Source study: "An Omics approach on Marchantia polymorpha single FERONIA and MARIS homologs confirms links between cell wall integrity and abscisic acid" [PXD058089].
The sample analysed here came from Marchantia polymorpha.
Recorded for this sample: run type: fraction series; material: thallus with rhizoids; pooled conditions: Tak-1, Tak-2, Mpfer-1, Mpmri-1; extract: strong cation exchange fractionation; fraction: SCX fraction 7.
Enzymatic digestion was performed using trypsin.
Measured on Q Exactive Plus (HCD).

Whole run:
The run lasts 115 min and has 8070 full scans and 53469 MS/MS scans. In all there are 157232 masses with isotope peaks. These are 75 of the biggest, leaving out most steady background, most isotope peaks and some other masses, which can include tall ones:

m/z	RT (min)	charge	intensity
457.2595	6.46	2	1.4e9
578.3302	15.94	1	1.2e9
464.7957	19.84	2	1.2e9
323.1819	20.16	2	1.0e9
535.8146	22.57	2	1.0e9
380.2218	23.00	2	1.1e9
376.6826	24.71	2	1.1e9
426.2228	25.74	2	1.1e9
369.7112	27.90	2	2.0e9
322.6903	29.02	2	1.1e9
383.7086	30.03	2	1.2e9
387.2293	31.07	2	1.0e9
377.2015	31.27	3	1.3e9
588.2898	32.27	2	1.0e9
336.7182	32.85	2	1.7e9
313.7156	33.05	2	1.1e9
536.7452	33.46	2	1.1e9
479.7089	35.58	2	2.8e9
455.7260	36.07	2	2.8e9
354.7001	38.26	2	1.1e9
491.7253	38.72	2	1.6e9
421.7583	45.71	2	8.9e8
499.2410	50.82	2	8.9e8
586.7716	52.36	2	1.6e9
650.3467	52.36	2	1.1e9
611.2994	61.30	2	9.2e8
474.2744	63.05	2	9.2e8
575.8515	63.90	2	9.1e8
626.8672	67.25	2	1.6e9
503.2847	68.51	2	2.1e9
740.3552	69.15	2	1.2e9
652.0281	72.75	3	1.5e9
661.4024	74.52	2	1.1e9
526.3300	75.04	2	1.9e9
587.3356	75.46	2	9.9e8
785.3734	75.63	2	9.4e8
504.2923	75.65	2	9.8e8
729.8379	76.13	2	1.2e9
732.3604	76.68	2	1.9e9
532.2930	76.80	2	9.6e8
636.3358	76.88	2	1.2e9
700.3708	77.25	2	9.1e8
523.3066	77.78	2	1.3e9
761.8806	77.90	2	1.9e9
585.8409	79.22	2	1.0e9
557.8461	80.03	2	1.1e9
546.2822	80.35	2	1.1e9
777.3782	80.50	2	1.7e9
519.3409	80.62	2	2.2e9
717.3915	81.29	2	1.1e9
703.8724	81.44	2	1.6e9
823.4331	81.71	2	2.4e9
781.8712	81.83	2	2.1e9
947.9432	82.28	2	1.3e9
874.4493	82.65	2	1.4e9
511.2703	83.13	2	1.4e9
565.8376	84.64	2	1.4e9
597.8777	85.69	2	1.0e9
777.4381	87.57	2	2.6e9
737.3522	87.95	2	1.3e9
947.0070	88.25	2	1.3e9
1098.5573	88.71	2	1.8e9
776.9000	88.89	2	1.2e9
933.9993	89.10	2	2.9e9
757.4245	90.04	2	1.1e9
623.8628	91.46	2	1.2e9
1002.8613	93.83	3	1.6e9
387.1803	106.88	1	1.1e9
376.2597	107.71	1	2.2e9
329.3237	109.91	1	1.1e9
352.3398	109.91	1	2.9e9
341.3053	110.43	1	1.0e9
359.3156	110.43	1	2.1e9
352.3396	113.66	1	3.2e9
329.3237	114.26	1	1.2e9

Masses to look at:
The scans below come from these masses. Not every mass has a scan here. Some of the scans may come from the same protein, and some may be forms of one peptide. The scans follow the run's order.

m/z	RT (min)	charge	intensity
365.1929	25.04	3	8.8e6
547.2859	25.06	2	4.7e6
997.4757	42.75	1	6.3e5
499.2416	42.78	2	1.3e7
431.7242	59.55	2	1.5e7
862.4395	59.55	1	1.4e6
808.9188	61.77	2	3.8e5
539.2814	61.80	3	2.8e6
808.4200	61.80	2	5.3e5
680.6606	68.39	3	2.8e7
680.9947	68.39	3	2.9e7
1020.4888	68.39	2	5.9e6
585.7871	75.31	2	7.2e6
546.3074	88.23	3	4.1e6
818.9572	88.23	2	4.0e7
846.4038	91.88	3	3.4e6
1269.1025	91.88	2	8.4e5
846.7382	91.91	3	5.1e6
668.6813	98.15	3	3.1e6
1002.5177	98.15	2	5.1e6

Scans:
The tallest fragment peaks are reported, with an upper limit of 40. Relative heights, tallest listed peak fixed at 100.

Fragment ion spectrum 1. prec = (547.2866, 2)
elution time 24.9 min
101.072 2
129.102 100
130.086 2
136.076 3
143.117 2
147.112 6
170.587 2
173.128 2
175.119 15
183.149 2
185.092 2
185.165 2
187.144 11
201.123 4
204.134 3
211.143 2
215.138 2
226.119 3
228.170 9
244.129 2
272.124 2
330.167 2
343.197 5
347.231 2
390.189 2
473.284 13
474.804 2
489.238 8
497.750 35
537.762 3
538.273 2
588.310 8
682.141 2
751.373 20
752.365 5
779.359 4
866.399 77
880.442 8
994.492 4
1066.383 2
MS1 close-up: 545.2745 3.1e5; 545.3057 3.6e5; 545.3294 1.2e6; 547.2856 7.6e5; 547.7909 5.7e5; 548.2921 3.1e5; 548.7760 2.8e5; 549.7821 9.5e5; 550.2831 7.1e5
Top candidate: VKDYDNALR
Estimated probability: 99%
Peaks accounted for: 175.12 [y(1)]; 473.28 [y(4)]; 588.31 [y(5)]; 751.37 [y(6)]; 866.40 [y(7)]; 994.49 [y(8)]; 497.75 [y(8)(2+)]; 228.17 [b(2)]; 343.20 [b(3)]; 211.14 [b(2)-17]; 489.24 [b(4)-17]; 244.13 [internal-KD]; 136.08 [immonium Y]

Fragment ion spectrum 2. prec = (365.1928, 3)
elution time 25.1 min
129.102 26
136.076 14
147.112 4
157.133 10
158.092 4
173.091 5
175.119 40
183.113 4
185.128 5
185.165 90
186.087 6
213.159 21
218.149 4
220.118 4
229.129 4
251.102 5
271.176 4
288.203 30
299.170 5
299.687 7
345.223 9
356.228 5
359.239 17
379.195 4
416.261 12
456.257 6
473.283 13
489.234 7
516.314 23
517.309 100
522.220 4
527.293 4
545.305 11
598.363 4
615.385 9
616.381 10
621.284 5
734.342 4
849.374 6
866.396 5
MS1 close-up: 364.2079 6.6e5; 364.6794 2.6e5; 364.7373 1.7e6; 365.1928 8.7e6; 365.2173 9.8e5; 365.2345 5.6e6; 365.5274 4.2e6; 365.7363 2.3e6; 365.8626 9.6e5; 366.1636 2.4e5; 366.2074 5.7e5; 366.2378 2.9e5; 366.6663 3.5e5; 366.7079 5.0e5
The same neutral mass as scan 1, at another charge and at about the same time. Shared peaks include scan 1's y(1), y(4) and y(7).
Top candidate: VKDYDNALR
Estimated probability: 99%
Peaks accounted for: 175.12 [y(1)]; 288.20 [y(2)]; 359.24 [y(3)]; 473.28 [y(4)]; 866.40 [y(7)]; 621.28 [b(5)]; 158.09 [y(1)-17]; 271.18 [y(2)-17]; 456.26 [y(4)-17]; 734.34 [y(6)-17]; 849.37 [y(7)-17]; 489.23 [b(4)-17]; 299.17 [internal-NAL]; 522.22 [internal-KDYD]; 136.08 [immonium Y]

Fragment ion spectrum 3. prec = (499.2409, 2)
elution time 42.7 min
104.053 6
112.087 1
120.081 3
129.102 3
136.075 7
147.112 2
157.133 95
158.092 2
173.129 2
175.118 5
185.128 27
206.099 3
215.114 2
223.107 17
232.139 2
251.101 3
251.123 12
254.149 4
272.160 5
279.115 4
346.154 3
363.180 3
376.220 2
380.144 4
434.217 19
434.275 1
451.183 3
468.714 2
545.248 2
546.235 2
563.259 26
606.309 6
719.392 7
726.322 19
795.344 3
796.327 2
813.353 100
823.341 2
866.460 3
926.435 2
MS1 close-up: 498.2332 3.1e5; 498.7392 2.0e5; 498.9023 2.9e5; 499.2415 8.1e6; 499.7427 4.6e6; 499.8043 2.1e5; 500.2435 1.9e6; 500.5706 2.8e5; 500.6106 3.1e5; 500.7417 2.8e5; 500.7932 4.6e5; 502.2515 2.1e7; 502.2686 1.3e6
Top candidate: AISYEAMGR
Estimated probability: 99%
Peaks accounted for: 175.12 [y(1)]; 232.14 [y(2)]; 363.18 [y(3)]; 434.22 [y(4)]; 563.26 [y(5)]; 726.32 [y(6)]; 813.35 [y(7)]; 926.44 [y(8)]; 185.13 [b(2)]; 272.16 [b(3)]; 158.09 [y(1)-17]; 215.11 [y(2)-17]; 346.15 [y(3)-17]; 545.25 [y(5)-18]; 546.24 [y(5)-17]; 795.34 [y(7)-18]; 796.33 [y(7)-17]; 254.15 [b(3)-18]; 157.13 [a(2)]; 223.11 [internal-SY-28]; 251.10 [internal-SY]; 380.14 [internal-SYE]; 451.18 [internal-SYEA]; 104.05 [immonium M]; 112.09 [immonium R-17]; 136.08 [immonium Y]

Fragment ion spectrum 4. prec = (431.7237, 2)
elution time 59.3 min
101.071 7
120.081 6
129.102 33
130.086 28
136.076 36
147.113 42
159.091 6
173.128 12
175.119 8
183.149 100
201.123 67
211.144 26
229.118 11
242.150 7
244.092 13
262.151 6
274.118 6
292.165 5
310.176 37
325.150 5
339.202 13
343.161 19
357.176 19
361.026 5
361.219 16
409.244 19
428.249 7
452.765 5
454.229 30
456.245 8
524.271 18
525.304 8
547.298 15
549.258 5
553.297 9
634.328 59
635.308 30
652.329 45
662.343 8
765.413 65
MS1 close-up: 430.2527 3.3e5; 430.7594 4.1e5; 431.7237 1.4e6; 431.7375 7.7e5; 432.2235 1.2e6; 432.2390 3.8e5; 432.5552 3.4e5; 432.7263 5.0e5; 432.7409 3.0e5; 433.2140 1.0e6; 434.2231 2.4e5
Top candidate: DLSWVSR
Estimated probability: 99%
Peaks accounted for: 175.12 [y(1)]; 262.15 [y(2)]; 361.22 [y(3)]; 547.30 [y(4)]; 634.33 [y(5)]; 229.12 [b(2)]; 201.12 [a(2)]; 159.09 [immonium W]

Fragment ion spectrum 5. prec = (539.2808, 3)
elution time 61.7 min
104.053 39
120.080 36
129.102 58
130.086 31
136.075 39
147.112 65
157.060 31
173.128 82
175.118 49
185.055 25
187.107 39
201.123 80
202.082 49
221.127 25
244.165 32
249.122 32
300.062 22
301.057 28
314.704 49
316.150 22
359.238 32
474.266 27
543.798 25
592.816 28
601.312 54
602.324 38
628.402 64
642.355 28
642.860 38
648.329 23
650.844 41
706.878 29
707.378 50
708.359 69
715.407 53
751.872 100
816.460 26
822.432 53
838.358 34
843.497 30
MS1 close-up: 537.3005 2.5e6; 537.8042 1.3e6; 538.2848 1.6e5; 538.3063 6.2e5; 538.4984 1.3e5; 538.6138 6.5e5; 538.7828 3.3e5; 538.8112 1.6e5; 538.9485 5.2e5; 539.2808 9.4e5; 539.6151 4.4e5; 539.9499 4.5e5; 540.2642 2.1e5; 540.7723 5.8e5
Top candidate: LSDVDDQKLQDALR
Estimated probability: 99%
Peaks accounted for: 175.12 [y(1)]; 359.24 [y(3)]; 474.27 [y(4)]; 602.32 [y(5)]; 715.41 [y(6)]; 843.50 [y(7)]; 543.80 [y(9)(2+)]; 601.31 [y(10)(2+)]; 650.84 [y(11)(2+)]; 708.36 [y(12)(2+)]; 751.87 [y(13)(2+)]; 201.12 [b(2)]; 316.15 [b(3)]; 173.13 [a(2)]

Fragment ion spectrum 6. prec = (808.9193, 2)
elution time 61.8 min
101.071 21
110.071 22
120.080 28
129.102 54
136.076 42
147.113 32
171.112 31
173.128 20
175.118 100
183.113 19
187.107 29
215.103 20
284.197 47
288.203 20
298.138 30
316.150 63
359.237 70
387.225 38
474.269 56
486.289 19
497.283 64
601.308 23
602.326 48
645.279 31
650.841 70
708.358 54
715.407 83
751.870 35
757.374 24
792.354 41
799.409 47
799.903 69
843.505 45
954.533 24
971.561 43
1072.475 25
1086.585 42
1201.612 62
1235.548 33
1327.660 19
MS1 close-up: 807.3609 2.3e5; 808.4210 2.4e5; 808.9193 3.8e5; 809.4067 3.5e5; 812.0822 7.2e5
Top candidate: LSDVDDQKLQDALR isolated at M+1
Estimated probability: 99%
Peaks accounted for: 175.12 [y(1)]; 288.20 [y(2)]; 359.24 [y(3)]; 474.27 [y(4)]; 602.33 [y(5)]; 715.41 [y(6)]; 843.51 [y(7)]; 971.56 [y(8)]; 486.29 [y(8)(2+)]; 1086.59 [y(9)]; 1201.61 [y(10)]; 601.31 [y(10)(2+)]; 650.84 [y(11)(2+)]; 708.36 [y(12)(2+)]; 751.87 [y(13)(2+)]; 316.15 [b(3)]; 645.28 [b(6)]; 954.53 [y(8)-17]; 183.11 [b(2)-18]; 298.14 [b(3)-18]; 173.13 [a(2)]; 799.41 [parent-18(2+)]; 799.90 [parent-17(2+)]; 187.11 [internal-DV-28]; 215.10 [internal-DV]; 101.07 [immonium Q]

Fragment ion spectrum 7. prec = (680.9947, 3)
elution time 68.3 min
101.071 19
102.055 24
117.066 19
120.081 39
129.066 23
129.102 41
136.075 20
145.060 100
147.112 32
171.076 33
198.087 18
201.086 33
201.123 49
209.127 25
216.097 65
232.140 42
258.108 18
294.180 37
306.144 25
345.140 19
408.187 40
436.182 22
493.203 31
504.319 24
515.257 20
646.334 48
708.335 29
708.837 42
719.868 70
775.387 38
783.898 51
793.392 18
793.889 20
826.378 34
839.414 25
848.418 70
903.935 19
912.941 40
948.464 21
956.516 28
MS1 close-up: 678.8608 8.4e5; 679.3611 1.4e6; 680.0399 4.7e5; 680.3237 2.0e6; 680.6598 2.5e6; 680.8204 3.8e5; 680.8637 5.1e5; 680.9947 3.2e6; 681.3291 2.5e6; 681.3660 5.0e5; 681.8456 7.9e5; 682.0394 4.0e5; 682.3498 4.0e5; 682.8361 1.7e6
Top candidate: SGAEEQFSEATNREPLFK isolated at M+1
Estimated probability: 99%
Peaks accounted for: 147.11 [y(1)]; 294.18 [y(2)]; 504.32 [y(4)]; 646.33 [y(11)(2+)]; 719.87 [y(12)(2+)]; 783.90 [y(13)(2+)]; 848.42 [y(14)(2+)]; 912.94 [y(15)(2+)]; 948.46 [y(16)(2+)]; 145.06 [b(2)]; 216.10 [b(3)]; 345.14 [b(4)]; 129.10 [y(1)-18]; 775.39 [y(13)-17(2+)]; 839.41 [y(14)-18(2+)]; 903.94 [y(15)-18(2+)]; 198.09 [b(3)-18]; 117.07 [a(2)]; 129.07 [internal-GA]; 201.09 [internal-AE]; 258.11 [internal-EQ]; 101.07 [immonium Q]; 102.06 [immonium E]; 120.08 [immonium F]

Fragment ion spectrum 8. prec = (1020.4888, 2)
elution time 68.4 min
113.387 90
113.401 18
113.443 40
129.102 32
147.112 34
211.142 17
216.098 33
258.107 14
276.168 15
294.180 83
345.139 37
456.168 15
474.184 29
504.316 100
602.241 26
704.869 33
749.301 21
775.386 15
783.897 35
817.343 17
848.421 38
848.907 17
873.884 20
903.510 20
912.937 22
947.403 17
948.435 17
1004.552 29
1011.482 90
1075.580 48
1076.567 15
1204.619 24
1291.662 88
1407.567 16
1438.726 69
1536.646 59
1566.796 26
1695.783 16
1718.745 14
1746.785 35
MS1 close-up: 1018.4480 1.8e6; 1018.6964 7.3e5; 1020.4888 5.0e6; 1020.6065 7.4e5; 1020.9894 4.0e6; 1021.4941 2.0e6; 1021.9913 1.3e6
Top candidate: SGAEEQFSEATNREPLFK
Estimated probability: 99%
Peaks accounted for: 147.11 [y(1)]; 294.18 [y(2)]; 504.32 [y(4)]; 903.51 [y(7)]; 1004.55 [y(8)]; 1075.58 [y(9)]; 1204.62 [y(10)]; 1291.66 [y(11)]; 1438.73 [y(12)]; 1566.80 [y(13)]; 783.90 [y(13)(2+)]; 848.42 [y(14)(2+)]; 912.94 [y(15)(2+)]; 216.10 [b(3)]; 345.14 [b(4)]; 474.18 [b(5)]; 602.24 [b(6)]; 749.30 [b(7)]; 1536.65 [b(14)]; 817.34 [b(15)(2+)]; 1746.79 [b(16)]; 873.88 [b(16)(2+)]; 129.10 [y(1)-18]; 276.17 [y(2)-18]; 775.39 [y(13)-17(2+)]; 456.17 [b(5)-18]; 1011.48 [parent-18(2+)]; 211.14 [internal-PL]; 258.11 [internal-EQ]

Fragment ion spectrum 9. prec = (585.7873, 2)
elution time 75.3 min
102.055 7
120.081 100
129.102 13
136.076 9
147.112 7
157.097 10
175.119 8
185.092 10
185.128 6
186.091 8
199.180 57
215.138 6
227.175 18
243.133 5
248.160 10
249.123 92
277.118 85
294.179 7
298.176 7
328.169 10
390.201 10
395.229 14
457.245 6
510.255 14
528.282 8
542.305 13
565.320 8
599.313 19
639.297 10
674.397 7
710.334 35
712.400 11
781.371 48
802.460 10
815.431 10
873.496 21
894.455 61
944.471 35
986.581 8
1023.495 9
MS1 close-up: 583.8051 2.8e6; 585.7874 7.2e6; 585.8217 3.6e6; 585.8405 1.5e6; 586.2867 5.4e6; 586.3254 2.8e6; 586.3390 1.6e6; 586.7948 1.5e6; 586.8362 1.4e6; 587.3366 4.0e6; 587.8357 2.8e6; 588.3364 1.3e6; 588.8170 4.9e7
Top candidate: FELAAEDFTK
Estimated probability: 99%
Peaks accounted for: 147.11 [y(1)]; 248.16 [y(2)]; 395.23 [y(3)]; 510.26 [y(4)]; 639.30 [y(5)]; 710.33 [y(6)]; 781.37 [y(7)]; 894.46 [y(8)]; 1023.50 [y(9)]; 277.12 [b(2)]; 390.20 [b(3)]; 129.10 [y(1)-18]; 249.12 [a(2)]; 185.13 [internal-LA]; 215.14 [internal-EL-28]; 243.13 [internal-EL]; 102.06 [immonium E]; 120.08 [immonium F]
Probable second peptide in the scan: LIESSIAYFK (2+), giving 227.18 [b(2)]; 294.18 [y(2)]; 457.25 [y(3)]; 528.28 [y(4)]; 815.43 [y(7)]; 944.47 [y(8)]

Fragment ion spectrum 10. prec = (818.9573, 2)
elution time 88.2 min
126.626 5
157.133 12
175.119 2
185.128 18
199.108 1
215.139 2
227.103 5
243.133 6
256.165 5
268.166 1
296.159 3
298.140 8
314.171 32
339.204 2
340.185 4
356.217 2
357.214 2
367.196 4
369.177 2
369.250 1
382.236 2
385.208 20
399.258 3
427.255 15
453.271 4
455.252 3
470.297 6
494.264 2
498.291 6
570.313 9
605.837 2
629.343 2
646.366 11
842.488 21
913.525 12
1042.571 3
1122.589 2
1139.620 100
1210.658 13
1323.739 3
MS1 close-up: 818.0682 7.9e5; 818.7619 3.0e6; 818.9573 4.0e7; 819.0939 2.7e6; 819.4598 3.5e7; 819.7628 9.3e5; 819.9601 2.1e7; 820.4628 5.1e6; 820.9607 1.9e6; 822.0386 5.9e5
Top candidate: AIELAPEAPVPFLNR
Estimated probability: 99%
Peaks accounted for: 175.12 [y(1)]; 646.37 [y(5)]; 842.49 [y(7)]; 913.53 [y(8)]; 1042.57 [y(9)]; 1139.62 [y(10)]; 570.31 [y(10)(2+)]; 1210.66 [y(11)]; 605.84 [y(11)(2+)]; 1323.74 [y(12)]; 185.13 [b(2)]; 314.17 [b(3)]; 427.26 [b(4)]; 498.29 [b(5)]; 629.34 [y(5)-17]; 1122.59 [y(10)-17]; 296.16 [b(3)-18]; 157.13 [a(2)]; 399.26 [a(4)]; 470.30 [a(5)]; 199.11 [internal-PE-28]; 215.14 [internal-IE-28]; 227.10 [internal-PE]; 243.13 [internal-IE]; 268.17 [internal-APV]; 298.14 [internal-APE]; 356.22 [internal-IEL]; 369.18 [internal-APEA]; 494.26 [internal-PEAPV]

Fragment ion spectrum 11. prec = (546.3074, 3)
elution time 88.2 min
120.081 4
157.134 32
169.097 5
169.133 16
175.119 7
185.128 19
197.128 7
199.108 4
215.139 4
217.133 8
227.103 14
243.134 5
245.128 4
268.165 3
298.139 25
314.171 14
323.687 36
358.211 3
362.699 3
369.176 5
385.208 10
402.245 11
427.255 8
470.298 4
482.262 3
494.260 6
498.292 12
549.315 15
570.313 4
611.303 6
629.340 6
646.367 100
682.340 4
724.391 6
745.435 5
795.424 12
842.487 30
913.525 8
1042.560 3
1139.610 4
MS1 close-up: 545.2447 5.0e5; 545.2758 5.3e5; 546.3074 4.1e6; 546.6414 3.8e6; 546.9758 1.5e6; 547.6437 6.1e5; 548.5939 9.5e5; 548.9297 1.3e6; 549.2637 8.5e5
The same neutral mass as scan 10, in a different charge state and at about the same time. Recurring here: that scan's b(5), y(1), y(5), y(7), y(8), y(9), y(10) and y(10)(2+).
Top candidate: AIELAPEAPVPFLNR
Estimated probability: 99%
Peaks accounted for: 175.12 [y(1)]; 402.25 [y(3)]; 549.32 [y(4)]; 646.37 [y(5)]; 323.69 [y(5)(2+)]; 745.44 [y(6)]; 842.49 [y(7)]; 913.53 [y(8)]; 1042.56 [y(9)]; 1139.61 [y(10)]; 570.31 [y(10)(2+)]; 185.13 [b(2)]; 314.17 [b(3)]; 427.26 [b(4)]; 498.29 [b(5)]; 724.39 [b(7)]; 795.42 [b(8)]; 629.34 [y(5)-17]; 157.13 [a(2)]; 470.30 [a(5)]; 169.10 [internal-AP]; 169.13 [internal-PV-28]; 197.13 [internal-PV]; 199.11 [internal-PE-28]; 215.14 [internal-IE-28]; 217.13 [internal-PF-28]; 227.10 [internal-PE]; 243.13 [internal-IE]; 245.13 [internal-PF]; 268.17 [internal-APV]; 298.14 [internal-APE]; 358.21 [internal-PFL]; 369.18 [internal-APEA]; 494.26 [internal-PEAPV]; 120.08 [immonium F]

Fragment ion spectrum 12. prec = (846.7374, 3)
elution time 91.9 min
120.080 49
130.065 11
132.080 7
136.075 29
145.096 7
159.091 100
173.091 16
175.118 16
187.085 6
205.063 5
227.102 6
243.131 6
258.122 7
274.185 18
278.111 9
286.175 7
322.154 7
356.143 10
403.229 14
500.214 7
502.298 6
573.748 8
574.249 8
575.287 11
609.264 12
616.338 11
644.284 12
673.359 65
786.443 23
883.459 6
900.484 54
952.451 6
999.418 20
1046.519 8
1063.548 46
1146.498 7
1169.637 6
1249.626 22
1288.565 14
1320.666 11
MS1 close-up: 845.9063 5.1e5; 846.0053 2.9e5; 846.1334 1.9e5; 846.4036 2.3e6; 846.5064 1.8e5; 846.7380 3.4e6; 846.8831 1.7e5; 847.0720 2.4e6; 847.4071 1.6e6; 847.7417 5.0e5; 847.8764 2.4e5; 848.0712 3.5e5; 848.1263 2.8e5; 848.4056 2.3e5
Top candidate: TAIENDPEEFAAWYNLGNVEVR isolated at M+1
Estimated probability: 99%
Peaks accounted for: 175.12 [y(1)]; 274.19 [y(2)]; 403.23 [y(3)]; 502.30 [y(4)]; 616.34 [y(5)]; 673.36 [y(6)]; 786.44 [y(7)]; 900.48 [y(8)]; 1063.55 [y(9)]; 1249.63 [y(10)]; 1320.67 [y(11)]; 173.09 [b(2)]; 286.18 [b(3)]; 644.28 [b(6)]; 999.42 [b(9)]; 1146.50 [b(10)]; 1288.57 [b(12)]; 883.46 [y(8)-17]; 1046.52 [y(9)-17]; 145.10 [a(2)]; 227.10 [internal-PE]; 243.13 [internal-IE]; 258.12 [internal-AW]; 278.11 [internal-YN]; 356.14 [internal-PEE]; 574.25 [internal-PEEFA]; 120.08 [immonium F]; 136.08 [immonium Y]; 159.09 [immonium W]

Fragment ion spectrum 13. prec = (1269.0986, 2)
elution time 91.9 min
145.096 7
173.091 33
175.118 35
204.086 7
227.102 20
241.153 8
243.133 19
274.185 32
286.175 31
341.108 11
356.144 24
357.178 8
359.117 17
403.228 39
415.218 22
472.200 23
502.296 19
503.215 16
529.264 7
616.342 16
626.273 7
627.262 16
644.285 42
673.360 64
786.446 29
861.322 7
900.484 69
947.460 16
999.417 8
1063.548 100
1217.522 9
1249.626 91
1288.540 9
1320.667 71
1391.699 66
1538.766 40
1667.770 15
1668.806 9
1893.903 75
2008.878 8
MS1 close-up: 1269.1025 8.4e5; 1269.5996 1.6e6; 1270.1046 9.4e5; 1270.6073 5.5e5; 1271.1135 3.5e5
Top candidate: TAIENDPEEFAAWYNLGNVEVR
Estimated probability: 99%
Peaks accounted for: 175.12 [y(1)]; 274.19 [y(2)]; 403.23 [y(3)]; 502.30 [y(4)]; 616.34 [y(5)]; 673.36 [y(6)]; 786.45 [y(7)]; 900.48 [y(8)]; 1063.55 [y(9)]; 1249.63 [y(10)]; 1320.67 [y(11)]; 1391.70 [y(12)]; 1538.77 [y(13)]; 1893.90 [y(16)]; 947.46 [y(16)(2+)]; 173.09 [b(2)]; 286.18 [b(3)]; 415.22 [b(4)]; 529.26 [b(5)]; 644.29 [b(6)]; 999.42 [b(9)]; 1217.52 [b(11)]; 626.27 [b(6)-18]; 627.26 [b(6)-17]; 145.10 [a(2)]; 227.10 [internal-PE]; 243.13 [internal-IE]; 341.11 [internal-END-18]; 356.14 [internal-PEE]; 359.12 [internal-END]; 472.20 [internal-IEND]; 503.22 [internal-PEEF]

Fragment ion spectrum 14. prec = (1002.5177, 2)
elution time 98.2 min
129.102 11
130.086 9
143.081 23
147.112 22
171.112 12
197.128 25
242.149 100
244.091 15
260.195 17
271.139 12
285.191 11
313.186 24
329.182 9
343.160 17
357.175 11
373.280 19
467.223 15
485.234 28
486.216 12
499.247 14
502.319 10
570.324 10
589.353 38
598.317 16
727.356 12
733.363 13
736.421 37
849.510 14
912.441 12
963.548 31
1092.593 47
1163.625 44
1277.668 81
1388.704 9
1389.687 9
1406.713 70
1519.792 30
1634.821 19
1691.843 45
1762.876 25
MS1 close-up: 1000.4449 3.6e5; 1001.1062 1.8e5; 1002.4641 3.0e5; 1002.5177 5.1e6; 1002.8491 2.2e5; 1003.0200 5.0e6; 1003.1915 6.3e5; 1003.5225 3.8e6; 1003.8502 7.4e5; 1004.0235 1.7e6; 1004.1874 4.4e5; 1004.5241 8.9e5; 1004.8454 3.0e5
Top candidate: AAVAGDLENAENLFSELIK
Estimated probability: 99%
Peaks accounted for: 147.11 [y(1)]; 260.20 [y(2)]; 373.28 [y(3)]; 502.32 [y(4)]; 589.35 [y(5)]; 736.42 [y(6)]; 849.51 [y(7)]; 963.55 [y(8)]; 1092.59 [y(9)]; 1163.63 [y(10)]; 1277.67 [y(11)]; 1406.71 [y(12)]; 1519.79 [y(13)]; 1634.82 [y(14)]; 1691.84 [y(15)]; 1762.88 [y(16)]; 143.08 [b(2)]; 242.15 [b(3)]; 313.19 [b(4)]; 485.23 [b(6)]; 598.32 [b(7)]; 727.36 [b(8)]; 912.44 [b(10)]; 129.10 [y(1)-18]; 130.09 [y(1)-17]; 1388.70 [y(12)-18]; 1389.69 [y(12)-17]; 467.22 [b(6)-18]; 285.19 [a(4)]; 570.32 [a(7)]; 171.11 [internal-AV]; 244.09 [internal-EN]; 343.16 [internal-VAGD]; 357.18 [internal-LEN]

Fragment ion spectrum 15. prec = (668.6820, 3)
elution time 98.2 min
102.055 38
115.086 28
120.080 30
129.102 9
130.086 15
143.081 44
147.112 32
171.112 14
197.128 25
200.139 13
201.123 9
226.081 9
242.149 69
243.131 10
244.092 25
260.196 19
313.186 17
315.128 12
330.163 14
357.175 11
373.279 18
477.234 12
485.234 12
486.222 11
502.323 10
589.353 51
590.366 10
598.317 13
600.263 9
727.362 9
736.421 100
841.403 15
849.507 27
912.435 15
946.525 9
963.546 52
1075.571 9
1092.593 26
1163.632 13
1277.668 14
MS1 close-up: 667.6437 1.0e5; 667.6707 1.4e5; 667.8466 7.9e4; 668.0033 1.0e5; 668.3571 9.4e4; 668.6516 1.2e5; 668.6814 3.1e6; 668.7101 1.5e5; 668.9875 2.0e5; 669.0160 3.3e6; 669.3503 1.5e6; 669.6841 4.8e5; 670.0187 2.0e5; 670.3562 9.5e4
The same neutral mass as scan 14, in a different charge state and at about the same time. Recurring here: that scan's y(4), y(5), y(6), y(7), y(8), y(9), y(10) and y(11).
Top candidate: AAVAGDLENAENLFSELIK
Estimated probability: 99%
Peaks accounted for: 147.11 [y(1)]; 260.20 [y(2)]; 373.28 [y(3)]; 502.32 [y(4)]; 589.35 [y(5)]; 736.42 [y(6)]; 849.51 [y(7)]; 963.55 [y(8)]; 1092.59 [y(9)]; 1163.63 [y(10)]; 1277.67 [y(11)]; 143.08 [b(2)]; 242.15 [b(3)]; 313.19 [b(4)]; 485.23 [b(6)]; 598.32 [b(7)]; 727.36 [b(8)]; 841.40 [b(9)]; 912.44 [b(10)]; 129.10 [y(1)-18]; 130.09 [y(1)-17]; 946.53 [y(8)-17]; 1075.57 [y(9)-17]; 115.09 [a(2)]; 171.11 [internal-AV]; 226.08 [internal-EN-18]; 243.13 [internal-LE]; 244.09 [internal-EN]; 315.13 [internal-ENA]; 330.16 [internal-SEL]; 357.18 [internal-LEN]; 477.23 [internal-LFSE]; 102.06 [immonium E]; 120.08 [immonium F]

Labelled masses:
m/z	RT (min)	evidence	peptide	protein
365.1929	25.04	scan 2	VKDYDNALR	Uncharacterized protein (A0A176VTV2)
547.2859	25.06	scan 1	VKDYDNALR	Uncharacterized protein (A0A176VTV2)
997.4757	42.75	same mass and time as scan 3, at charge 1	AISYEAMGR	Uncharacterized protein (A0A176VTV2)
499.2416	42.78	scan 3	AISYEAMGR	Uncharacterized protein (A0A176VTV2)
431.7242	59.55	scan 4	DLSWVSR	Uncharacterized protein (A0A176VTV2)
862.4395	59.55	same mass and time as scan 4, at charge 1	DLSWVSR	Uncharacterized protein (A0A176VTV2)
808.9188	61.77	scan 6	LSDVDDQKLQDALR isolated at M+1	Uncharacterized protein (A0A176VTV2)
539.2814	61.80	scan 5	LSDVDDQKLQDALR	Uncharacterized protein (A0A176VTV2)
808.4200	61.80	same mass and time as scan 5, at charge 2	LSDVDDQKLQDALR	Uncharacterized protein (A0A176VTV2)
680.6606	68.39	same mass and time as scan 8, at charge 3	SGAEEQFSEATNREPLFK	Uncharacterized protein (A0A176VTV2)
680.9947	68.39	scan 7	SGAEEQFSEATNREPLFK isolated at M+1	Uncharacterized protein (A0A176VTV2)
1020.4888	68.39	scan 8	SGAEEQFSEATNREPLFK	Uncharacterized protein (A0A176VTV2)
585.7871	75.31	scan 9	FELAAEDFTK	Uncharacterized protein (A0A176VTV2)
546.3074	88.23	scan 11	AIELAPEAPVPFLNR	Uncharacterized protein (A0A176VTV2)
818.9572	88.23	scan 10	AIELAPEAPVPFLNR	Uncharacterized protein (A0A176VTV2)
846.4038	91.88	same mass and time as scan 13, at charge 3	TAIENDPEEFAAWYNLGNVEVR	Uncharacterized protein (A0A176VTV2)
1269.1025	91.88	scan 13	TAIENDPEEFAAWYNLGNVEVR	Uncharacterized protein (A0A176VTV2)
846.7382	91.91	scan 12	TAIENDPEEFAAWYNLGNVEVR isolated at M+1	Uncharacterized protein (A0A176VTV2)
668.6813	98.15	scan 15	AAVAGDLENAENLFSELIK	Uncharacterized protein (A0A176VTV2)
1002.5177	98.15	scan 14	AAVAGDLENAENLFSELIK	Uncharacterized protein (A0A176VTV2)

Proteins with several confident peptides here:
- Scans 1, 2, 3, 4, 5, 6, 7, 8, 9, 10, 11, 12, 13, 14 and 15: 9 peptides of Uncharacterized protein (AXG93_3083s1080, A0A176VTV2). These scans cover residues 169-201, 223-256, 266-296 and 360-384 of its 405 residues.